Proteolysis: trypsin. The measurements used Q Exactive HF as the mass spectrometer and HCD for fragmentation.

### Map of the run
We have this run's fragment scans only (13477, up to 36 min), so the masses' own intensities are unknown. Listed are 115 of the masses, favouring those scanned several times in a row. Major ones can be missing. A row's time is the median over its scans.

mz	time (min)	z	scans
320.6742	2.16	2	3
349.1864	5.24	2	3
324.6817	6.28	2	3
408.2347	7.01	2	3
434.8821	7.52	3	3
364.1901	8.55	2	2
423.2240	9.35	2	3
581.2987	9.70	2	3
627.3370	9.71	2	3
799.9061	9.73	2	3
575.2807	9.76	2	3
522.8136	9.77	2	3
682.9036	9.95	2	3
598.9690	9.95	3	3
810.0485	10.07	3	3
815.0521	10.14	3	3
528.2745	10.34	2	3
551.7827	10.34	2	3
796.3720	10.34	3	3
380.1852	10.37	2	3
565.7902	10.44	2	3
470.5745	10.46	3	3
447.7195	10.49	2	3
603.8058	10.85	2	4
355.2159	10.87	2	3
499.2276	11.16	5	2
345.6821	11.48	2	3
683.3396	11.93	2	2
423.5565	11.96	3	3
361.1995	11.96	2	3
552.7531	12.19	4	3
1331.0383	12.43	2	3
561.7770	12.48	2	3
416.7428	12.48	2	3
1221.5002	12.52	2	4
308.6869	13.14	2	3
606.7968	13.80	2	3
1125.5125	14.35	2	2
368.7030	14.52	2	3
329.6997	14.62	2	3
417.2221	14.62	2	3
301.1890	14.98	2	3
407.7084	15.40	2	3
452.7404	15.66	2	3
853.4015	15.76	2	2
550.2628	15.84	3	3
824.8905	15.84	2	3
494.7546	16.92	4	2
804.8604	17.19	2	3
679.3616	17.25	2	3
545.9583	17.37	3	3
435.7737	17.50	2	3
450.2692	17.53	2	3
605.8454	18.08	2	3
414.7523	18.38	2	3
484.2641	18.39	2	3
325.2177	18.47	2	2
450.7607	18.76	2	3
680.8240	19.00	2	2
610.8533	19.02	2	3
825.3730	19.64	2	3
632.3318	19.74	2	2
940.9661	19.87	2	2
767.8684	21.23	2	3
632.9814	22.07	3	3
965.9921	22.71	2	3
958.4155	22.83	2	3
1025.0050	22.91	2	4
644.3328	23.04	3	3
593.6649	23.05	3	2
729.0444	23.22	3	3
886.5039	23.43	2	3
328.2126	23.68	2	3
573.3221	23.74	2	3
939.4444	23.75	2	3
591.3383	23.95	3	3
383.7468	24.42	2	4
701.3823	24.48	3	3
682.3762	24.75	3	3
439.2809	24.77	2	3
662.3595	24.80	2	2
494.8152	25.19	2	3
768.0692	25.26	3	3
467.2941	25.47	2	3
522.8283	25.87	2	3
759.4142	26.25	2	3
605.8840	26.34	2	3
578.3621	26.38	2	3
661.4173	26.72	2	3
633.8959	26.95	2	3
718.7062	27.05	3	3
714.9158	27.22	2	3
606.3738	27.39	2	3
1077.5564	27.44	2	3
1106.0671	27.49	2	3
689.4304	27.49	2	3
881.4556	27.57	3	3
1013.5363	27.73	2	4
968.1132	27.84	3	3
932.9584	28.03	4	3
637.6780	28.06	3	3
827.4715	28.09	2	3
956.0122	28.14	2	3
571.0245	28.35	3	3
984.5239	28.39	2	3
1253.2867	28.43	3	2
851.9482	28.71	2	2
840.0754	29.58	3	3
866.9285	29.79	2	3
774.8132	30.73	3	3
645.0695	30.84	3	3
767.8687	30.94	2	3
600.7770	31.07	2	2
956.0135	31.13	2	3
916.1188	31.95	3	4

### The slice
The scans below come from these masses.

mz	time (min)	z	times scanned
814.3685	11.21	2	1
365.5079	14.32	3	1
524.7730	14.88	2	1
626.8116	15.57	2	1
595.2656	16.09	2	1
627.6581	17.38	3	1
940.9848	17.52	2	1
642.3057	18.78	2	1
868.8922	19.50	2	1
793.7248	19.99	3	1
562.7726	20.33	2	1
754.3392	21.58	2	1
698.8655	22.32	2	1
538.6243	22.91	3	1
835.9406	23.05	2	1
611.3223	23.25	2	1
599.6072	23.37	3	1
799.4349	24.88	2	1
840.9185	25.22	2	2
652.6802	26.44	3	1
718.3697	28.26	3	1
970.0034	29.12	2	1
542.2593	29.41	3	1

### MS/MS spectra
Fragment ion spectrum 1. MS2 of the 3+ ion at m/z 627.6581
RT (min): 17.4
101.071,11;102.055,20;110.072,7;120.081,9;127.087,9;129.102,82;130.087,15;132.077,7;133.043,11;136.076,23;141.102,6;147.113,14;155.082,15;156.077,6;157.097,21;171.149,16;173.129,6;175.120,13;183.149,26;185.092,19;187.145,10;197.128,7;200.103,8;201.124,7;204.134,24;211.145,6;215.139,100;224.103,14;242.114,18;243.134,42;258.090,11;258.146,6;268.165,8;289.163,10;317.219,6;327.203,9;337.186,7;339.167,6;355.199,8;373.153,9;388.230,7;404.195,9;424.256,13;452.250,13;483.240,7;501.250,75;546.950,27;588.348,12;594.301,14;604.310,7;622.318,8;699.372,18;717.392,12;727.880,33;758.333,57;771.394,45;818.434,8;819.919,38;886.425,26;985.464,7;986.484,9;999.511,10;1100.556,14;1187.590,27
Identified fragments:
  102.055 imm E
  127.087 internal GP-CO
  129.102 y1-H2O
  130.087 y1-NH3
  133.043 imm C(cam)
  147.113 y1
  155.082 internal GP
  157.097 internal PS-CO
  173.129 internal IS-CO
  183.149 internal PI-CO
  185.092 internal PS
  201.124 internal IS
  211.145 internal PI
  215.139 a2
  224.103 internal PSG-H2O
  242.114 internal PSG
  243.134 b2
  258.090 internal PC(+57.02)
  268.165 internal GPI
  339.167 internal PSGP
  355.199 internal SGPI
  404.195 y3
  452.250 internal PSGPI
  483.240 y4-H2O
  501.250 y4
  546.950 y15+++
  594.301 y10++
  699.372 y12++
  727.880 y13++
  758.333 y6
  771.394 y14++
  819.919 y15++
  886.425 y7
  999.511 y8
  1100.556 y9
  1187.590 y10
Best match: LEPSGPISTIKPC(+57.02)PPC(+57.02)K
Match probability: 75%

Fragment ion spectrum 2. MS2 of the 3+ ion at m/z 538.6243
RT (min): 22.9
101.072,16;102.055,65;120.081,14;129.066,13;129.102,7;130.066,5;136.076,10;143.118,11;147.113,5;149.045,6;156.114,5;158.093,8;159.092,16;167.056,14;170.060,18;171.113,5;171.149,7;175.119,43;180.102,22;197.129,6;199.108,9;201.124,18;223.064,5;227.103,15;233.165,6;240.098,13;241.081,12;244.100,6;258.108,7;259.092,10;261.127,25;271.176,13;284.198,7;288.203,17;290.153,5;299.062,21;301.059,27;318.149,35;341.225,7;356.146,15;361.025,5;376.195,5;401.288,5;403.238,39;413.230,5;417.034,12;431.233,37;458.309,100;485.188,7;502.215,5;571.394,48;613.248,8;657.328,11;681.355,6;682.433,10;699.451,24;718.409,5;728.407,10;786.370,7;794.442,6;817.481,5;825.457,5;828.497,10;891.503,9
Identified fragments:
  101.072 imm Q
  102.055 imm E
  143.118 internal GI-CO
  158.093 y1-NH3
  171.113 internal GI
  175.119 y1
  197.129 b2-CH4SO
  199.108 internal PE-CO
  227.103 internal PE
  240.098 internal EQ-H2O
  241.081 internal EE-H2O
  258.108 internal EQ
  259.092 internal EE
  261.127 b2
  271.176 y2-NH3
  284.198 internal IGL
  288.203 y2
  290.153 a3
  318.149 b3
  356.146 internal PEE
  401.288 y3
  403.238 a4
  431.233 b4
  458.309 y4
  485.188 internal PEEE
  571.394 y5
  613.248 internal PEEEQ
  657.328 b6
  699.451 y6
  786.370 b7
  828.497 y7
Best match: IM(+15.99)GIPEEEQIGLLR
Match probability: 99%

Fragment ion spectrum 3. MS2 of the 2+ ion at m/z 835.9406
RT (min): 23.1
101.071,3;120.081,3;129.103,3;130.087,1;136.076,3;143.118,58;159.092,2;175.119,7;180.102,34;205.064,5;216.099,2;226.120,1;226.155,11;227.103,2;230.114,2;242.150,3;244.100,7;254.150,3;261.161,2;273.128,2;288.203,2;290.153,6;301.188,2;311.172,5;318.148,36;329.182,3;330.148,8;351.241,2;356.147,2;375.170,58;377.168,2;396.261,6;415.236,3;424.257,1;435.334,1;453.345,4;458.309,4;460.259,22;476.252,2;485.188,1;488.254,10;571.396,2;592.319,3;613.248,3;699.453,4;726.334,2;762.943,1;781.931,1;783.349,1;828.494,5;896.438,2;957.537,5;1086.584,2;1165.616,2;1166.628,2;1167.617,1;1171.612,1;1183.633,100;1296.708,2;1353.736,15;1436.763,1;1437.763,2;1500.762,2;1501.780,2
Relative to scan 2, the neutral mass is about 57.02 Da heavier. Recurring here: that scan's y1, y2, y4, y5, y6 and y7. Moved by the same mass: scan 2's b2 to 318.148, b3 to 375.170, b4 to 488.254.
Identified fragments:
  101.071 imm Q
  143.118 a1
  175.119 y1
  205.064 internal M(+15.99)G
  227.103 internal PE
  242.150 internal QI
  254.150 b2-CH4SO
  288.203 y2
  290.153 a2
  311.172 b3-CH4SO
  318.148 b2
  356.147 internal PEE
  375.170 b3
  424.257 b4-CH4SO
  458.309 y4
  460.259 a4
  485.188 internal PEEE
  488.254 b4
  571.396 y5
  592.319 y10++
  613.248 internal PEEEQ
  699.453 y6
  726.334 internal PEEEQI
  828.494 y7
  957.537 y8
  1086.584 y9
  1165.616 y10-H2O
  1166.628 y10-H2O isotope
  1183.633 y10
  1296.708 y11
  1353.736 y12
  1500.762 y13
Best match: (+57.02)-IM(+15.99)GIPEEEQIGLLR
Match probability: 90%

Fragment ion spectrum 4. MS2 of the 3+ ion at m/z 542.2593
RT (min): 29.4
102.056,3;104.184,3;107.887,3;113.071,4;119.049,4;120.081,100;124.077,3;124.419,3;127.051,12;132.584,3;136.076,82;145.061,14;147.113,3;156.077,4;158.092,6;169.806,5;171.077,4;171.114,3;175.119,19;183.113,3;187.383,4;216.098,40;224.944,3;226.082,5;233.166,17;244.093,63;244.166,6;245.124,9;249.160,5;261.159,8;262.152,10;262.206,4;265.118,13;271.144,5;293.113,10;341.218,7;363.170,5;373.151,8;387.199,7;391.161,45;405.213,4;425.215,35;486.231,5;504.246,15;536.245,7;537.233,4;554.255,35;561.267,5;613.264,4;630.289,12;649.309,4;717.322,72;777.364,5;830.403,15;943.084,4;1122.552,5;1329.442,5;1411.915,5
Identified fragments:
  102.056 imm E
  120.081 imm F
  136.076 imm Y
  145.061 a1
  158.092 y1-NH3
  171.114 internal LG
  175.119 y1
  216.098 a2
  226.082 b2-H2O
  233.166 internal FL-CO
  244.093 b2
  245.124 y2-NH3
  261.159 internal FL
  262.152 y2
  265.118 internal YE-CO
  293.113 internal YE
  363.170 a3
  373.151 b3-H2O
  391.161 b3
  405.213 internal FLGS
  425.215 y3
  486.231 b4-H2O
  504.246 b4
  536.245 y4-H2O
  537.233 y4-NH3
  554.255 y4
  561.267 b5
  630.289 b6-H2O
  717.322 y5
  777.364 b7-H2O
  830.403 y6
Best match: (+57.02)-DAFLGSFLYEYSR
Match probability: 60%
Other possibilities: D(+57.02)AFLGSFLYEYSR (prob. 10%)
Too few site-determining ions to place the modification firmly.

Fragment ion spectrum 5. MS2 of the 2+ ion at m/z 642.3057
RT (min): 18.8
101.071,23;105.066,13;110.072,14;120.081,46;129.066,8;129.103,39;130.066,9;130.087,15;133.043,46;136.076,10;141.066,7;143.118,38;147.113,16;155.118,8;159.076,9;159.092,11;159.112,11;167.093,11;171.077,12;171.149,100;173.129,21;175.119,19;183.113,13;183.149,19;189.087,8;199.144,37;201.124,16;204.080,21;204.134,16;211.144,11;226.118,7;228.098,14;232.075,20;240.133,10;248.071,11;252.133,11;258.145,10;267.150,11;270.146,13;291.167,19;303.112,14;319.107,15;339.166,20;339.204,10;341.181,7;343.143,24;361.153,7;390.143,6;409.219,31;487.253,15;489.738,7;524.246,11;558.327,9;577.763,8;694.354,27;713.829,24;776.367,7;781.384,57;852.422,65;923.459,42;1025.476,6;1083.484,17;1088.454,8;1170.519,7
Identified fragments:
  120.081 imm F
  133.043 imm C(cam)
  173.129 a2
  175.119 y1
  183.113 b2-H2O
  201.124 b2
  240.133 internal SGI-H2O
  258.145 internal SGI
  303.112 internal C(+57.02)AA
  319.107 internal SC(+57.02)A
  339.166 y6-NH3++
  343.143 b3-H2O
  361.153 b3
  390.143 internal SC(+57.02)AA
  409.219 y3
  524.246 y4
  694.354 y6
  781.384 y7
  852.422 y8
  923.459 y9
  1083.484 y10
  1170.519 y11
Best match: LSC(+57.02)AASGIDFSR
Match probability: 99%

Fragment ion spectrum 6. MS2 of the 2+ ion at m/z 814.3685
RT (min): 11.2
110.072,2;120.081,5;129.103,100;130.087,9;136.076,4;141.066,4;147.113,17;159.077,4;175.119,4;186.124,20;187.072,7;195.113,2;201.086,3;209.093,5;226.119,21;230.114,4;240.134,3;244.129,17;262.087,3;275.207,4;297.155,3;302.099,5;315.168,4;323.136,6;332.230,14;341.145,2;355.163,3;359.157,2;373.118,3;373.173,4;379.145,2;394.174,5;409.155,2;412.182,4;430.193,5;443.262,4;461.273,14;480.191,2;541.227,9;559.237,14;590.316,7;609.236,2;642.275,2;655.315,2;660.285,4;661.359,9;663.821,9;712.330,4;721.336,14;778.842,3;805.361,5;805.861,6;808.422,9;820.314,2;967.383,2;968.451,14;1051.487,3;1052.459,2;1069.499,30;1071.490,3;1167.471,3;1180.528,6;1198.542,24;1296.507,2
Identified fragments:
  120.081 imm F
  129.103 y1-H2O
  130.087 y1-NH3
  147.113 y1
  159.077 a2
  186.124 internal GK
  187.072 b2
  201.086 internal AE
  244.129 internal DK
  262.087 internal TC(+57.02)
  275.207 y2
  297.155 internal EGK-H2O
  302.099 b3
  315.168 internal EGK
  332.230 y3
  355.163 internal DKE-H2O
  359.157 internal DDK
  373.173 internal DKE
  379.145 internal C(+57.02)FA
  409.155 internal TC(+57.02)F
  412.182 b4-H2O
  430.193 b4
  443.262 y4-H2O
  461.273 y4
  480.191 internal TC(+57.02)FA
  541.227 b5-H2O
  559.237 b5
  590.316 y5
  642.275 b6-H2O
  655.315 y11-NH3++
  660.285 b6
  661.359 y6
  663.821 y11++
  712.330 y12-H2O++
  721.336 y12++
  778.842 y13++
  805.361 precursor-H2O++
  805.861 precursor-NH3++
  808.422 y7
  820.314 b7
  967.383 b8
  968.451 y8
  1051.487 y9-H2O
  1069.499 y9
  1167.471 b10
  1180.528 y10-H2O
  1198.542 y10
  1296.507 b11
Best match: ADDKETC(+57.02)FAEEGKK
Match probability: 99%

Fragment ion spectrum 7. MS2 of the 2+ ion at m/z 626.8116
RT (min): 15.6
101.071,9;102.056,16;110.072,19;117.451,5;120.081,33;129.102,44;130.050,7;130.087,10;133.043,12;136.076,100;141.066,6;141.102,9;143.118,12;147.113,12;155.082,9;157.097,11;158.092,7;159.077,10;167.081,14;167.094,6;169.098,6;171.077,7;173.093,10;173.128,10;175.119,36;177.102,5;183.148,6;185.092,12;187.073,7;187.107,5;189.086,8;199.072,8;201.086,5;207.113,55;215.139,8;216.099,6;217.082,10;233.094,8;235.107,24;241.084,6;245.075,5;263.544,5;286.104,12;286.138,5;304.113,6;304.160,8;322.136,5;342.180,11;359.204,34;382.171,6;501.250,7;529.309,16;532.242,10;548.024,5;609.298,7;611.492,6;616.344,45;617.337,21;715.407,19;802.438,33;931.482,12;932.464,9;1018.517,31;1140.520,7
Identified fragments:
  102.056 imm E
  136.076 imm Y
  141.066 internal AS-H2O
  157.097 internal PS-CO
  158.092 y1-NH3
  159.077 internal AS
  167.081 internal PS-H2O
  169.098 internal SV-H2O
  175.119 y1
  185.092 internal PS
  187.107 internal SV
  189.086 internal SE-CO
  199.072 internal SE-H2O
  207.113 a2
  217.082 internal SE
  235.107 b2
  286.104 internal SES-H2O
  304.113 internal SES
  322.136 b3
  342.180 y3-NH3
  359.204 y3
  501.250 y10-NH3++
  529.309 y5
  616.344 y6
  715.407 y7
  802.438 y8
  931.482 y9
  1018.517 y10
Best match: YASESVSGIPSR
Match probability: 75%

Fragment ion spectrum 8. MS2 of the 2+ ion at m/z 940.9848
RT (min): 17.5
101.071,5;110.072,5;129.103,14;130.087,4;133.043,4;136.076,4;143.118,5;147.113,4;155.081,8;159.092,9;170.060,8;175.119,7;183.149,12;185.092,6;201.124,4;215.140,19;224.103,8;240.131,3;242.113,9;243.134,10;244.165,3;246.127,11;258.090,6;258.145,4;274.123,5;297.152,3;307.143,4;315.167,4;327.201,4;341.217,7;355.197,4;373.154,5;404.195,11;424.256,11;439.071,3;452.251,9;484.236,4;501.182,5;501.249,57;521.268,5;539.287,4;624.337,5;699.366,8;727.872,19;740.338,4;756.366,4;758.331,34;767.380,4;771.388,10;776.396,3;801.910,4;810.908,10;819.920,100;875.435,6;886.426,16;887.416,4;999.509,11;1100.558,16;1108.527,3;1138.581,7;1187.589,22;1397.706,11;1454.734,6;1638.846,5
Identified fragments:
  129.103 y1-H2O
  130.087 y1-NH3
  133.043 imm C(cam)
  147.113 y1
  155.081 internal GP
  185.092 internal PS
  201.124 internal IS
  215.140 a2
  224.103 internal PSG-H2O
  242.113 internal PSG
  243.134 b2
  258.090 internal PC(+57.02)
  307.143 y2
  355.197 internal SGPI
  404.195 y3
  452.251 internal PSGPI
  484.236 b5
  501.249 y4
  699.366 y12++
  727.872 y13++
  758.331 y6
  771.388 y14++
  810.908 y15-H2O++
  819.920 y15++
  875.435 y16-H2O++
  886.426 y7
  999.509 y8
  1100.558 y9
  1187.589 y10
  1397.706 y12
  1454.734 y13
  1638.846 y15
Best match: LEPSGPISTIKPC(+57.02)PPC(+57.02)K
Match probability: 75%

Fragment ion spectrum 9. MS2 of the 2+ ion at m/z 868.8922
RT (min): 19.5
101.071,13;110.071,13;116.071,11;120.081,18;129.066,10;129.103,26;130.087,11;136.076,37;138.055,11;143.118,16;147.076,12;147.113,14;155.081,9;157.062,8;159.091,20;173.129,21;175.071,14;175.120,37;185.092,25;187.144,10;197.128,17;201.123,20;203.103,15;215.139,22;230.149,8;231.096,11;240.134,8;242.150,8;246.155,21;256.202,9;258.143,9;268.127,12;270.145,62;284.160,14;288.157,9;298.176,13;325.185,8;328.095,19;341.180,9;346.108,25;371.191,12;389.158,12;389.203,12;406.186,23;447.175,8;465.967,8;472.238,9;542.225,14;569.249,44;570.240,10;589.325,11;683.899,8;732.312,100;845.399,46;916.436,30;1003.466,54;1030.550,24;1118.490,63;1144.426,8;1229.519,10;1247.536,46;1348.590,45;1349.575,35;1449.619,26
Identified fragments:
  136.076 imm Y
  147.076 a2
  157.062 b2-H2O
  173.129 internal SL-CO
  175.071 b2
  175.120 y1
  185.092 internal TT-H2O
  187.144 internal LT-CO
  197.128 internal LT-H2O
  201.123 internal SL
  203.103 internal TT
  215.139 internal LT
  231.096 internal TE
  246.155 y2
  270.145 b3-H2O
  288.157 b3
  371.191 b4-H2O
  389.158 y3-NH3
  389.203 b4
  406.186 y3
  447.175 internal TTED
  472.238 b5-H2O
  569.249 y4
  732.312 y5
  845.399 y6
  916.436 y7
  1003.466 y8
  1118.490 y9
  1229.519 y10-H2O
  1247.536 y10
  1348.590 y11
  1449.619 y12
Best match: SSLTTEDSAIYYC(+57.02)AR
Match probability: 99%

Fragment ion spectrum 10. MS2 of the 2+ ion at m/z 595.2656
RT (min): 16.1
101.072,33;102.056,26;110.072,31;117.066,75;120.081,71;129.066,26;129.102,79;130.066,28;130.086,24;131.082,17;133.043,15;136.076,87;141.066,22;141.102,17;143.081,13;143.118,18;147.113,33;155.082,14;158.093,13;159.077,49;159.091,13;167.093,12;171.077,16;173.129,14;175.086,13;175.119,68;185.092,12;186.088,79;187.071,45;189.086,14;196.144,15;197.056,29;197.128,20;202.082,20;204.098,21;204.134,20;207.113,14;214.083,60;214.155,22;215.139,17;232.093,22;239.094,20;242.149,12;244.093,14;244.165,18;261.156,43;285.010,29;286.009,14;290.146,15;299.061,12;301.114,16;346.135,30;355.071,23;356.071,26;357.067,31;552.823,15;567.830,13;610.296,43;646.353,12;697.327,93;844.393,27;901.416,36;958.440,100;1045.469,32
Identified fragments:
  120.081 imm F
  158.093 y1-NH3
  175.119 y1
  202.082 internal SGG
  204.098 a3
  214.083 b3-H2O
  232.093 b3
  346.135 b5
  610.296 y6
  697.327 y7
  844.393 y8
  901.416 y9
  958.440 y10
Best match: SSGGGFSGGSFSR
Match probability: 98%

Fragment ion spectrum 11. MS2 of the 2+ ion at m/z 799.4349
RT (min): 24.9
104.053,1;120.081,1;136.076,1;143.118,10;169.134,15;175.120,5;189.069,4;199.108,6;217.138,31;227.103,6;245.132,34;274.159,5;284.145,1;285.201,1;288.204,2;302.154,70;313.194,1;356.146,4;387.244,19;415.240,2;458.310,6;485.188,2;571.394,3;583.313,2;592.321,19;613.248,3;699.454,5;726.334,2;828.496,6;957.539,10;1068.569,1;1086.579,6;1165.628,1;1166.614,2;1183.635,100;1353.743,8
Compared with scan 2, the neutral mass is about 16.00 Da lighter. The peaks in common include that scan's y1, y2, y4, y5, y6 and y7. Shifted by that mass: scan 2's b2 to 245.132, b3 to 302.154, b4 to 415.240.
Identified fragments:
  104.053 imm M
  175.120 y1
  189.069 internal MG
  199.108 internal PE-CO
  217.138 a2
  227.103 internal PE
  245.132 b2
  274.159 a3
  284.145 b3-H2O
  288.204 y2
  302.154 b3
  356.146 internal PEE
  387.244 a4
  415.240 b4
  458.310 y4
  485.188 internal PEEE
  571.394 y5
  583.313 y10-H2O++
  592.321 y10++
  613.248 internal PEEEQ
  699.454 y6
  726.334 internal PEEEQI
  828.496 y7
  957.539 y8
  1068.569 y9-H2O
  1086.579 y9
  1165.628 y10-H2O
  1166.614 y10-NH3
  1183.635 y10
  1353.743 y12
Best match: IMGIPEEEQIGLLR
Match probability: 99%

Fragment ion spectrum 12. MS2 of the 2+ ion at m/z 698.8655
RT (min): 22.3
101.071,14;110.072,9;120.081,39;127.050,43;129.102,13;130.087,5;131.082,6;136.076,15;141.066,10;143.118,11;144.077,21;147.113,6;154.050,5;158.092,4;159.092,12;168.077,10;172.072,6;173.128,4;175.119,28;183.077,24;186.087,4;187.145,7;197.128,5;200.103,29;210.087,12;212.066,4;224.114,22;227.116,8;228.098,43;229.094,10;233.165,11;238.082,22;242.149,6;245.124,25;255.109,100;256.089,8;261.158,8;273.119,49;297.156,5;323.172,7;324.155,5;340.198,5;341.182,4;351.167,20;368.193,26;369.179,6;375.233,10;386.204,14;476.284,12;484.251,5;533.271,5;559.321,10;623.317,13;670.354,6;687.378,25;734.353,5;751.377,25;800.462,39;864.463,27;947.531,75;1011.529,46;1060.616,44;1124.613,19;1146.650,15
Identified fragments:
  101.071 imm Q
  120.081 imm F
  144.077 a1
  158.092 y1-NH3
  172.072 b1
  175.119 y1
  233.165 internal LF-CO
  242.149 internal LQ
  245.124 a2
  255.109 b2-H2O
  261.158 internal LF
  273.119 b2
  368.193 b3-H2O
  369.179 b3-NH3
  375.233 y3
  386.204 b3
  476.284 y4
  533.271 b4
  559.321 y5-CH4SO
  623.317 y5
  687.378 y6-CH4SO
  734.353 y6-NH3
  751.377 y6
  800.462 y7-CH4SO
  864.463 y7
  947.531 y8-CH4SO
  1011.529 y8
  1060.616 y9-CH4SO
  1124.613 y9
Best match: (+57.02)-NTLFLQM(+15.99)TSLR
Match probability: 85%

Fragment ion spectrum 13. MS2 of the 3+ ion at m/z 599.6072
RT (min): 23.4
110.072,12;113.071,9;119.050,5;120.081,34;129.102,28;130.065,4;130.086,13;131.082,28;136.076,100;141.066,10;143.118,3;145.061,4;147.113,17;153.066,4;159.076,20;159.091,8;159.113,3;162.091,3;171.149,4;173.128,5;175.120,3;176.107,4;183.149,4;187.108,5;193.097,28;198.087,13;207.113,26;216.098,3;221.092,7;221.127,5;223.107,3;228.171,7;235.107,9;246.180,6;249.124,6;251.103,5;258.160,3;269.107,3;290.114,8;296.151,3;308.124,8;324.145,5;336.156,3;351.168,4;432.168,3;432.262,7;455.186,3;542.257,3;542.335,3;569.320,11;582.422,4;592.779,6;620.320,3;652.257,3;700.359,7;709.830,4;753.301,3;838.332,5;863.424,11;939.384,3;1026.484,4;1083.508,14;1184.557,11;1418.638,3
Identified fragments:
  110.072 imm H
  120.081 imm F
  129.102 y1-H2O
  130.086 y1-NH3
  131.082 a2
  136.076 imm Y
  141.066 b2-H2O
  145.061 internal SG
  147.113 y1
  159.076 b2
  159.091 imm W
  193.097 internal GY-CO
  198.087 b3-H2O
  207.113 internal SF-CO
  216.098 b3
  221.092 internal GY
  221.127 internal FT-CO
  223.107 internal YS-CO
  228.171 y2-H2O
  235.107 internal SF
  246.180 y2
  249.124 internal FT
  251.103 internal YS
  269.107 internal MH
  290.114 internal SGY-H2O
  296.151 internal HW-CO
  308.124 internal SGY
  324.145 internal HW
  336.156 internal SFT
  432.168 internal YMH
  432.262 y3
  455.186 internal MHW
  542.257 y8++
  569.320 y4
  592.779 y9++
  700.359 y5
  709.830 y11++
  863.424 y6
  1026.484 y7
  1083.508 y8
  1184.557 y9
Best match: ASGYSFTGYYMHWVK
Match probability: 99%

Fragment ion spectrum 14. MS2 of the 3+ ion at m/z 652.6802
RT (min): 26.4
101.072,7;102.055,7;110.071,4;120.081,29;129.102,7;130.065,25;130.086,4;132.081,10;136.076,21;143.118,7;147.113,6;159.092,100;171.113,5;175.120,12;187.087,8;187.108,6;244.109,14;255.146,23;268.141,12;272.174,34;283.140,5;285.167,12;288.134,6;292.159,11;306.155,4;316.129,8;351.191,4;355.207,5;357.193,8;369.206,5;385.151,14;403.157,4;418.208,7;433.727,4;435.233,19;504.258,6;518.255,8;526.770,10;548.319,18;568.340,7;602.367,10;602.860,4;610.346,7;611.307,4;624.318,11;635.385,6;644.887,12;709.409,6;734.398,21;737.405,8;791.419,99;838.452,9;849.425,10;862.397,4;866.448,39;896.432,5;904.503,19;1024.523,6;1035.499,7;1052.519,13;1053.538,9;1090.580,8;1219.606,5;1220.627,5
Identified fragments:
  101.072 a1
  102.055 imm E
  136.076 imm Y
  143.118 internal GL-CO
  159.092 imm W
  171.113 internal GL
  175.120 y1
  244.109 internal GW
  255.146 y2-NH3
  268.141 b2-NH3
  272.174 y2
  283.140 internal PGQ
  285.167 b2
  288.134 internal EW-CO
  316.129 internal EW
  357.193 internal WIG
  369.206 b7++
  418.208 y3-NH3
  433.727 b8++
  435.233 y3
  518.255 b9-NH3++
  526.770 b9++
  548.319 y4
  624.318 b6
  709.409 a7
  734.398 y5
  737.405 b7
  791.419 y6
  838.452 a8
  849.425 b8-NH3
  866.448 b8
  904.503 y7
  1035.499 b9-NH3
  1052.519 b9
  1090.580 y8
Best match: QRPGQGLEWIGWIYPR
Match probability: 99%

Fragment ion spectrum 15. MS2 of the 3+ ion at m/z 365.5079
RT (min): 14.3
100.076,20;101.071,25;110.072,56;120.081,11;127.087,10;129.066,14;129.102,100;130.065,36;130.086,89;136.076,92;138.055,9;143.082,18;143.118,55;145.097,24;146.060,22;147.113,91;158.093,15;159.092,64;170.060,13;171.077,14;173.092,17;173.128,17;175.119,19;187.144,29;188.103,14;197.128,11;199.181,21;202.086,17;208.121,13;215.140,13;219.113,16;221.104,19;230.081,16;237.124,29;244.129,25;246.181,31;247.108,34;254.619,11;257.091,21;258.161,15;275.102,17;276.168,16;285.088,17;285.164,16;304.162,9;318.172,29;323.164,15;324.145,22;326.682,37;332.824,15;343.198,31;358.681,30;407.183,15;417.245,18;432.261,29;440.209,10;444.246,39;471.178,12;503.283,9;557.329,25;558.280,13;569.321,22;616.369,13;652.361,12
Identified fragments:
  110.072 imm H
  129.102 y1-H2O
  130.086 y1-NH3
  136.076 imm Y
  147.113 y1
  159.092 imm W
  188.103 a2
  208.121 y3-NH3++
  246.181 y2
  285.164 y4++
  326.682 y5-CH4SO++
  358.681 y5++
  432.261 y3
  440.209 y6++
  471.178 internal M(+15.99)HW
  569.321 y4
  652.361 y5-CH4SO
Best match: NTYM(+15.99)HWVK
Match probability: 99%

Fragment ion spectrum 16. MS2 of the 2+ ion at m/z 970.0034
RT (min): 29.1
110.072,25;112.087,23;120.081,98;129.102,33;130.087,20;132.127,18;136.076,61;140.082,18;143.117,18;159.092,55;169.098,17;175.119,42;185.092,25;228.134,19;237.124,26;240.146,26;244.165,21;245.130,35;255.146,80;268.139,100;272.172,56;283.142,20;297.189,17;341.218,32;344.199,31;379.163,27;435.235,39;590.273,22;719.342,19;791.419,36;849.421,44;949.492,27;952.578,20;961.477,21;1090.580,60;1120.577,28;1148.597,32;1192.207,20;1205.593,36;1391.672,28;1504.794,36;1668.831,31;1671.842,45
Relative to scan 14, the neutral mass is about 17.03 Da lighter. Shared peaks include that scan's y1, y2, y3, y6 and y8. Moved by the same mass: scan 14's b2 to 268.139, b8 to 849.421.
Identified fragments:
  112.087 imm R-NH3
  136.076 imm Y
  159.092 imm W
  175.119 y1
  240.146 a2
  255.146 y2-NH3
  268.139 b2
  272.172 y2
  283.142 internal PGQ
  435.235 y3
  590.273 b6-NH3
  791.419 y6
  849.421 b8
  961.477 precursor-NH3++
  1090.580 y8
  1148.597 b10
  1205.593 b11
  1391.672 b12
  1504.794 b13
  1671.842 y14
Best match: (-17.03)-QRPGQGLEWIGWIYPR
Match probability: 99%

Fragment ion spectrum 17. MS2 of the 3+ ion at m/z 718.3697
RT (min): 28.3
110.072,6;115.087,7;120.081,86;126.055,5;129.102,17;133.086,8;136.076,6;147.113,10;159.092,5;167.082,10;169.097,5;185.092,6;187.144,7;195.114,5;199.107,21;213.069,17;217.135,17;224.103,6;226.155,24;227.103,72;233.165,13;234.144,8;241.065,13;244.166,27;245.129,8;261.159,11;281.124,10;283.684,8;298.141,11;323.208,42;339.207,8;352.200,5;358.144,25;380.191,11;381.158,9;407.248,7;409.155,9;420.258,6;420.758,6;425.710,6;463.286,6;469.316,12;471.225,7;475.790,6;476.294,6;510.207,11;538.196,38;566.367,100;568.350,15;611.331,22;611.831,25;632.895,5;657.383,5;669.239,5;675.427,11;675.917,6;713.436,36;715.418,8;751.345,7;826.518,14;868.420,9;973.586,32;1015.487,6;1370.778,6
Identified fragments:
  120.081 imm F
  129.102 y1-H2O
  147.113 y1
  226.155 y2-H2O
  244.166 y2
  283.684 y5++
  323.208 internal PPK
  420.258 internal PPKP
  469.316 y4
  566.367 y5
  713.436 y6
  826.518 y7
  973.586 y8
Best match: C(+57.02)IC(+57.02)TGSEVSSVFIFPPKPK
Match probability: 90%

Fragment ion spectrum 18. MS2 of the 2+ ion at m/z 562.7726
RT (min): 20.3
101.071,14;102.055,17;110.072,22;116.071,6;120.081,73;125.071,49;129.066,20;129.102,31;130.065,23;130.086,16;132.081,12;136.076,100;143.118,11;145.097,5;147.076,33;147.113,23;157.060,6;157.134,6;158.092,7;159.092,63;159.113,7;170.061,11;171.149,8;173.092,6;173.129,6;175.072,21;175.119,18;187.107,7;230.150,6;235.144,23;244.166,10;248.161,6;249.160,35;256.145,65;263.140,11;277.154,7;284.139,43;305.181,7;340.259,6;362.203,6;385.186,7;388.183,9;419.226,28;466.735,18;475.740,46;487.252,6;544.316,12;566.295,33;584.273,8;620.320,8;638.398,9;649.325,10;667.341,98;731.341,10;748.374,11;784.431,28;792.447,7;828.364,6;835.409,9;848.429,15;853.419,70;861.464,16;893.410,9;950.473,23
Identified fragments:
  120.081 imm F
  129.102 y1-H2O
  130.086 y1-NH3
  147.076 a2
  147.113 y1
  157.060 b2-H2O
  159.092 imm W
  175.072 b2
  230.150 y2-H2O
  248.161 y2
  256.145 internal PW-CO
  284.139 internal PW
  305.181 y3
  362.203 y4
  385.186 internal PWT
  419.226 y5
  466.735 y9-H2O++
  475.740 y9++
  566.295 y6
  649.325 y7-H2O
  667.341 y7
  835.409 y8-H2O
  853.419 y8
  950.473 y9
Best match: SSPWTFGGGTK
Match probability: 99%

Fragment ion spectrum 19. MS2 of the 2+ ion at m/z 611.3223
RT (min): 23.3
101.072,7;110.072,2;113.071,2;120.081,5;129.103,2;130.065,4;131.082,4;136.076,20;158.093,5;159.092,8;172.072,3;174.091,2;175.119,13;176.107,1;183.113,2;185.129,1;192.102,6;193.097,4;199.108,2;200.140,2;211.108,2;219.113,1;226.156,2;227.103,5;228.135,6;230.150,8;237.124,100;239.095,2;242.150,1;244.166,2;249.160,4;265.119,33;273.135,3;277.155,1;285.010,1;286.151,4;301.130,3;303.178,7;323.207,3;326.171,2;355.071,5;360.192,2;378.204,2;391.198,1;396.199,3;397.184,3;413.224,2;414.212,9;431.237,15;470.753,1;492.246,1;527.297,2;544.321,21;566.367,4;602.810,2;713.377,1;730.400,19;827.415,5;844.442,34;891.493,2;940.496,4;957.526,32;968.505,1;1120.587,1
Identified fragments:
  101.072 imm Q
  136.076 imm Y
  158.093 y1-NH3
  159.092 imm W
  175.119 y1
  200.140 internal LN-CO
  228.135 internal LN
  237.124 a2
  242.150 internal LQ
  249.160 internal YL-CO
  265.119 b2
  273.135 internal NW-CO
  277.155 internal YL
  286.151 y2-NH3
  301.130 internal NW
  303.178 y2
  360.192 b3-H2O
  378.204 b3
  391.198 internal YLN
  413.224 y3-H2O
  414.212 y3-NH3
  431.237 y3
  470.753 y7-NH3++
  492.246 b4
  527.297 y4-NH3
  544.321 y4
  602.810 precursor-NH3++
  713.377 y5-NH3
  730.400 y5
  827.415 y6-NH3
  844.442 y6
  940.496 y7-NH3
  957.526 y7
  1120.587 y8
Best match: TYLNWLQQR
Match probability: 99%

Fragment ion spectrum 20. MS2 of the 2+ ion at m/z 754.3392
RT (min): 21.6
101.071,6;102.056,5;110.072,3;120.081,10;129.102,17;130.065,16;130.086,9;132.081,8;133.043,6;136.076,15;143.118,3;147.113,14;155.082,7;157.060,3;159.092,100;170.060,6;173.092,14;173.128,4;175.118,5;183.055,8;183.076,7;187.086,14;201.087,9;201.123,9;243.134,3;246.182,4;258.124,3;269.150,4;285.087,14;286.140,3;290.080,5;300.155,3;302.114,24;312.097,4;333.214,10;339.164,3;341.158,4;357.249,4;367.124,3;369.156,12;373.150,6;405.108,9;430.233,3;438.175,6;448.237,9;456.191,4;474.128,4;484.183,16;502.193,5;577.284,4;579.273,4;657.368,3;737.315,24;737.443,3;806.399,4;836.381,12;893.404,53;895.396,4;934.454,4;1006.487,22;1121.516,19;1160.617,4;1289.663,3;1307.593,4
Identified fragments:
  102.056 a1
  129.102 y1-H2O
  130.086 y1-NH3
  133.043 imm C(cam)
  147.113 y1
  159.092 imm W
  173.092 a2
  183.076 b2-H2O
  201.087 b2
  246.182 y2
  258.124 internal AW
  286.140 internal DLG
  290.080 internal C(+57.02)E
  302.114 internal WD
  333.214 y3
  369.156 y6++
  373.150 internal AWD
  405.108 internal C(+57.02)ED
  430.233 y4-H2O
  448.237 y4
  484.183 b4-H2O
  502.193 b4
  577.284 y5
  737.315 y6
  836.381 y7
  893.404 y8
  1006.487 y9
  1121.516 y10
  1307.593 y11
Best match: EAWDLGVC(+57.02)EDSVK
Match probability: 99%

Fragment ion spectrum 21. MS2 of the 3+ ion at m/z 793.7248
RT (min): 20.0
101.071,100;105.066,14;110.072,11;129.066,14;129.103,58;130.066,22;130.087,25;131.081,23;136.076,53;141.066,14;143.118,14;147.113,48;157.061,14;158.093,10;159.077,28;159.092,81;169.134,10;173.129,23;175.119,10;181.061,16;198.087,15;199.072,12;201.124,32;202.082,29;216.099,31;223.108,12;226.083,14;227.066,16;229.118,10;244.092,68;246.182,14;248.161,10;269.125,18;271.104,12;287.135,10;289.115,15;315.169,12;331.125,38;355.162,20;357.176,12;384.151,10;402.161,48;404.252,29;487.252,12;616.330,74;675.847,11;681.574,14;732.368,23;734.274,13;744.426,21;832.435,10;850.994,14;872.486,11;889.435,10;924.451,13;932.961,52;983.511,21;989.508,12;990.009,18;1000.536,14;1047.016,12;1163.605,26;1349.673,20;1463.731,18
Identified fragments:
  101.071 imm Q
  129.103 y1-H2O
  130.087 y1-NH3
  131.081 a2
  136.076 imm Y
  141.066 b2-H2O
  147.113 y1
  159.077 b2
  159.092 imm W
  173.129 internal IS-CO
  198.087 internal SQ-H2O
  201.124 internal IS
  202.082 internal SN
  216.099 internal SQ
  229.118 internal DI
  244.092 internal QD
  246.182 y2
  269.125 b3-H2O
  271.104 internal SNS-H2O
  287.135 b3
  289.115 internal SNS
  315.169 internal ISN
  331.125 internal SQD
  357.176 internal QDI
  384.151 b4-H2O
  402.161 b4
  404.252 y4
  616.330 y6
  732.368 y12++
  744.426 y7
  832.435 y14++
  872.486 y8
  889.435 y15++
  924.451 y16-NH3++
  932.961 y16++
  983.511 y9-NH3
  989.508 y17++
  990.009 y17++ isotope
  1000.536 y9
  1047.016 y18++
  1163.605 y10
  1349.673 y11
  1463.731 y12
Best match: ASQDISNSLNWYQQKPDGTVK
Match probability: 75%

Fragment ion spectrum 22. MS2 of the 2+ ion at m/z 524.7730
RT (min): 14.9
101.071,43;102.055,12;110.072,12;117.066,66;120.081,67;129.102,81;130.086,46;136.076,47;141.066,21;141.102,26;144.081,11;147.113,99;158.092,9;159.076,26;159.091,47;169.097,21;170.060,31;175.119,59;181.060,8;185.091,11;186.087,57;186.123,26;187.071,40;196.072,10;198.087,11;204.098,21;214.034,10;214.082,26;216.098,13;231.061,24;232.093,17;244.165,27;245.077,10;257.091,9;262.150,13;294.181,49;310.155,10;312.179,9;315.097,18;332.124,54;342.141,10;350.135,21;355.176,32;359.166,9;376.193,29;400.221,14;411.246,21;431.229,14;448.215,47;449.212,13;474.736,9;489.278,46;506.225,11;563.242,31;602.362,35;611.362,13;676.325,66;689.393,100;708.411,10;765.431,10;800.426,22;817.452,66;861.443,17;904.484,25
Identified fragments:
  101.071 imm Q
  117.066 a1
  158.092 y1-NH3
  175.119 y1
  204.098 a2
  214.082 b2-H2O
  232.093 b2
  262.150 y2
  342.141 b3-H2O
  359.166 y3-NH3
  376.193 y3
  400.221 y7-H2O++
  489.278 y4
  602.362 y5
  689.393 y6
  800.426 y7-NH3
  817.452 y7
  904.484 y8
Best match: (+57.02)-SSQSLLNSR
Match probability: 85%

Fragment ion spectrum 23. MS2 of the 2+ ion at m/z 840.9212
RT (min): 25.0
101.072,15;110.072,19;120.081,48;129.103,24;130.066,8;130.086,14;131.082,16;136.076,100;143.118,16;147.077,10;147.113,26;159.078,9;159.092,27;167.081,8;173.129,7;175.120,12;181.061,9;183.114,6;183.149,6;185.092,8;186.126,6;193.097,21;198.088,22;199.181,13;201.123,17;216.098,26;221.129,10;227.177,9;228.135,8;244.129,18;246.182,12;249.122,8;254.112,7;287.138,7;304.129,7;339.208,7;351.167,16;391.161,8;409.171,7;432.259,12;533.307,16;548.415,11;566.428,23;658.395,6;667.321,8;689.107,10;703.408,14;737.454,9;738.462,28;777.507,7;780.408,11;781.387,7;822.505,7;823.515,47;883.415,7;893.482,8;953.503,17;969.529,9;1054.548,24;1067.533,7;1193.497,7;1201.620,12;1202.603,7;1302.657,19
Identified fragments:
  120.081 imm F
  129.103 y1-H2O
  130.086 y1-NH3
  131.082 a2
  136.076 imm Y
  147.113 y1
  159.078 b2
  159.092 imm W
  198.088 b3-H2O
  216.098 b3
  221.129 internal TF-CO
  246.182 y2
  249.122 internal TF
  409.171 internal SGYT
  432.259 y3
  533.307 y4
  703.408 y6
  953.503 y8
  1054.548 y9
  1201.620 y10
  1302.657 y11
Best match: ASGYTFTSYGITWVK
Match probability: 90%

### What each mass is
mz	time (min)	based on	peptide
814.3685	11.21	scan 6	ADDKETC(+57.02)FAEEGKK
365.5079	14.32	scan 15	NTYM(+15.99)HWVK
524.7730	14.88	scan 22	(+57.02)-SSQSLLNSR
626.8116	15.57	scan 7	YASESVSGIPSR (uncertain)
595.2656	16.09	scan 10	SSGGGFSGGSFSR
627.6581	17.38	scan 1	LEPSGPISTIKPC(+57.02)PPC(+57.02)K (uncertain)
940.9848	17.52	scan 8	LEPSGPISTIKPC(+57.02)PPC(+57.02)K (uncertain)
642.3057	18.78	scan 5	LSC(+57.02)AASGIDFSR
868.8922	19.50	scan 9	SSLTTEDSAIYYC(+57.02)AR
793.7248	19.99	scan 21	ASQDISNSLNWYQQKPDGTVK (uncertain)
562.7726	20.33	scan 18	SSPWTFGGGTK
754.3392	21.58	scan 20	EAWDLGVC(+57.02)EDSVK
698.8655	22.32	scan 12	(+57.02)-NTLFLQM(+15.99)TSLR
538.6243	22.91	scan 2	IM(+15.99)GIPEEEQIGLLR
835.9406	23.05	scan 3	(+57.02)-IM(+15.99)GIPEEEQIGLLR
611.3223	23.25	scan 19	TYLNWLQQR
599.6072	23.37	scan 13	ASGYSFTGYYMHWVK
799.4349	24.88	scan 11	IMGIPEEEQIGLLR
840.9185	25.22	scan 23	ASGYTFTSYGITWVK
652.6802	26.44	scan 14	QRPGQGLEWIGWIYPR
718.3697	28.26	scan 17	C(+57.02)IC(+57.02)TGSEVSSVFIFPPKPK
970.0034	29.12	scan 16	(-17.03)-QRPGQGLEWIGWIYPR
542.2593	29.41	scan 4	(+57.02)-DAFLGSFLYEYSR (uncertain)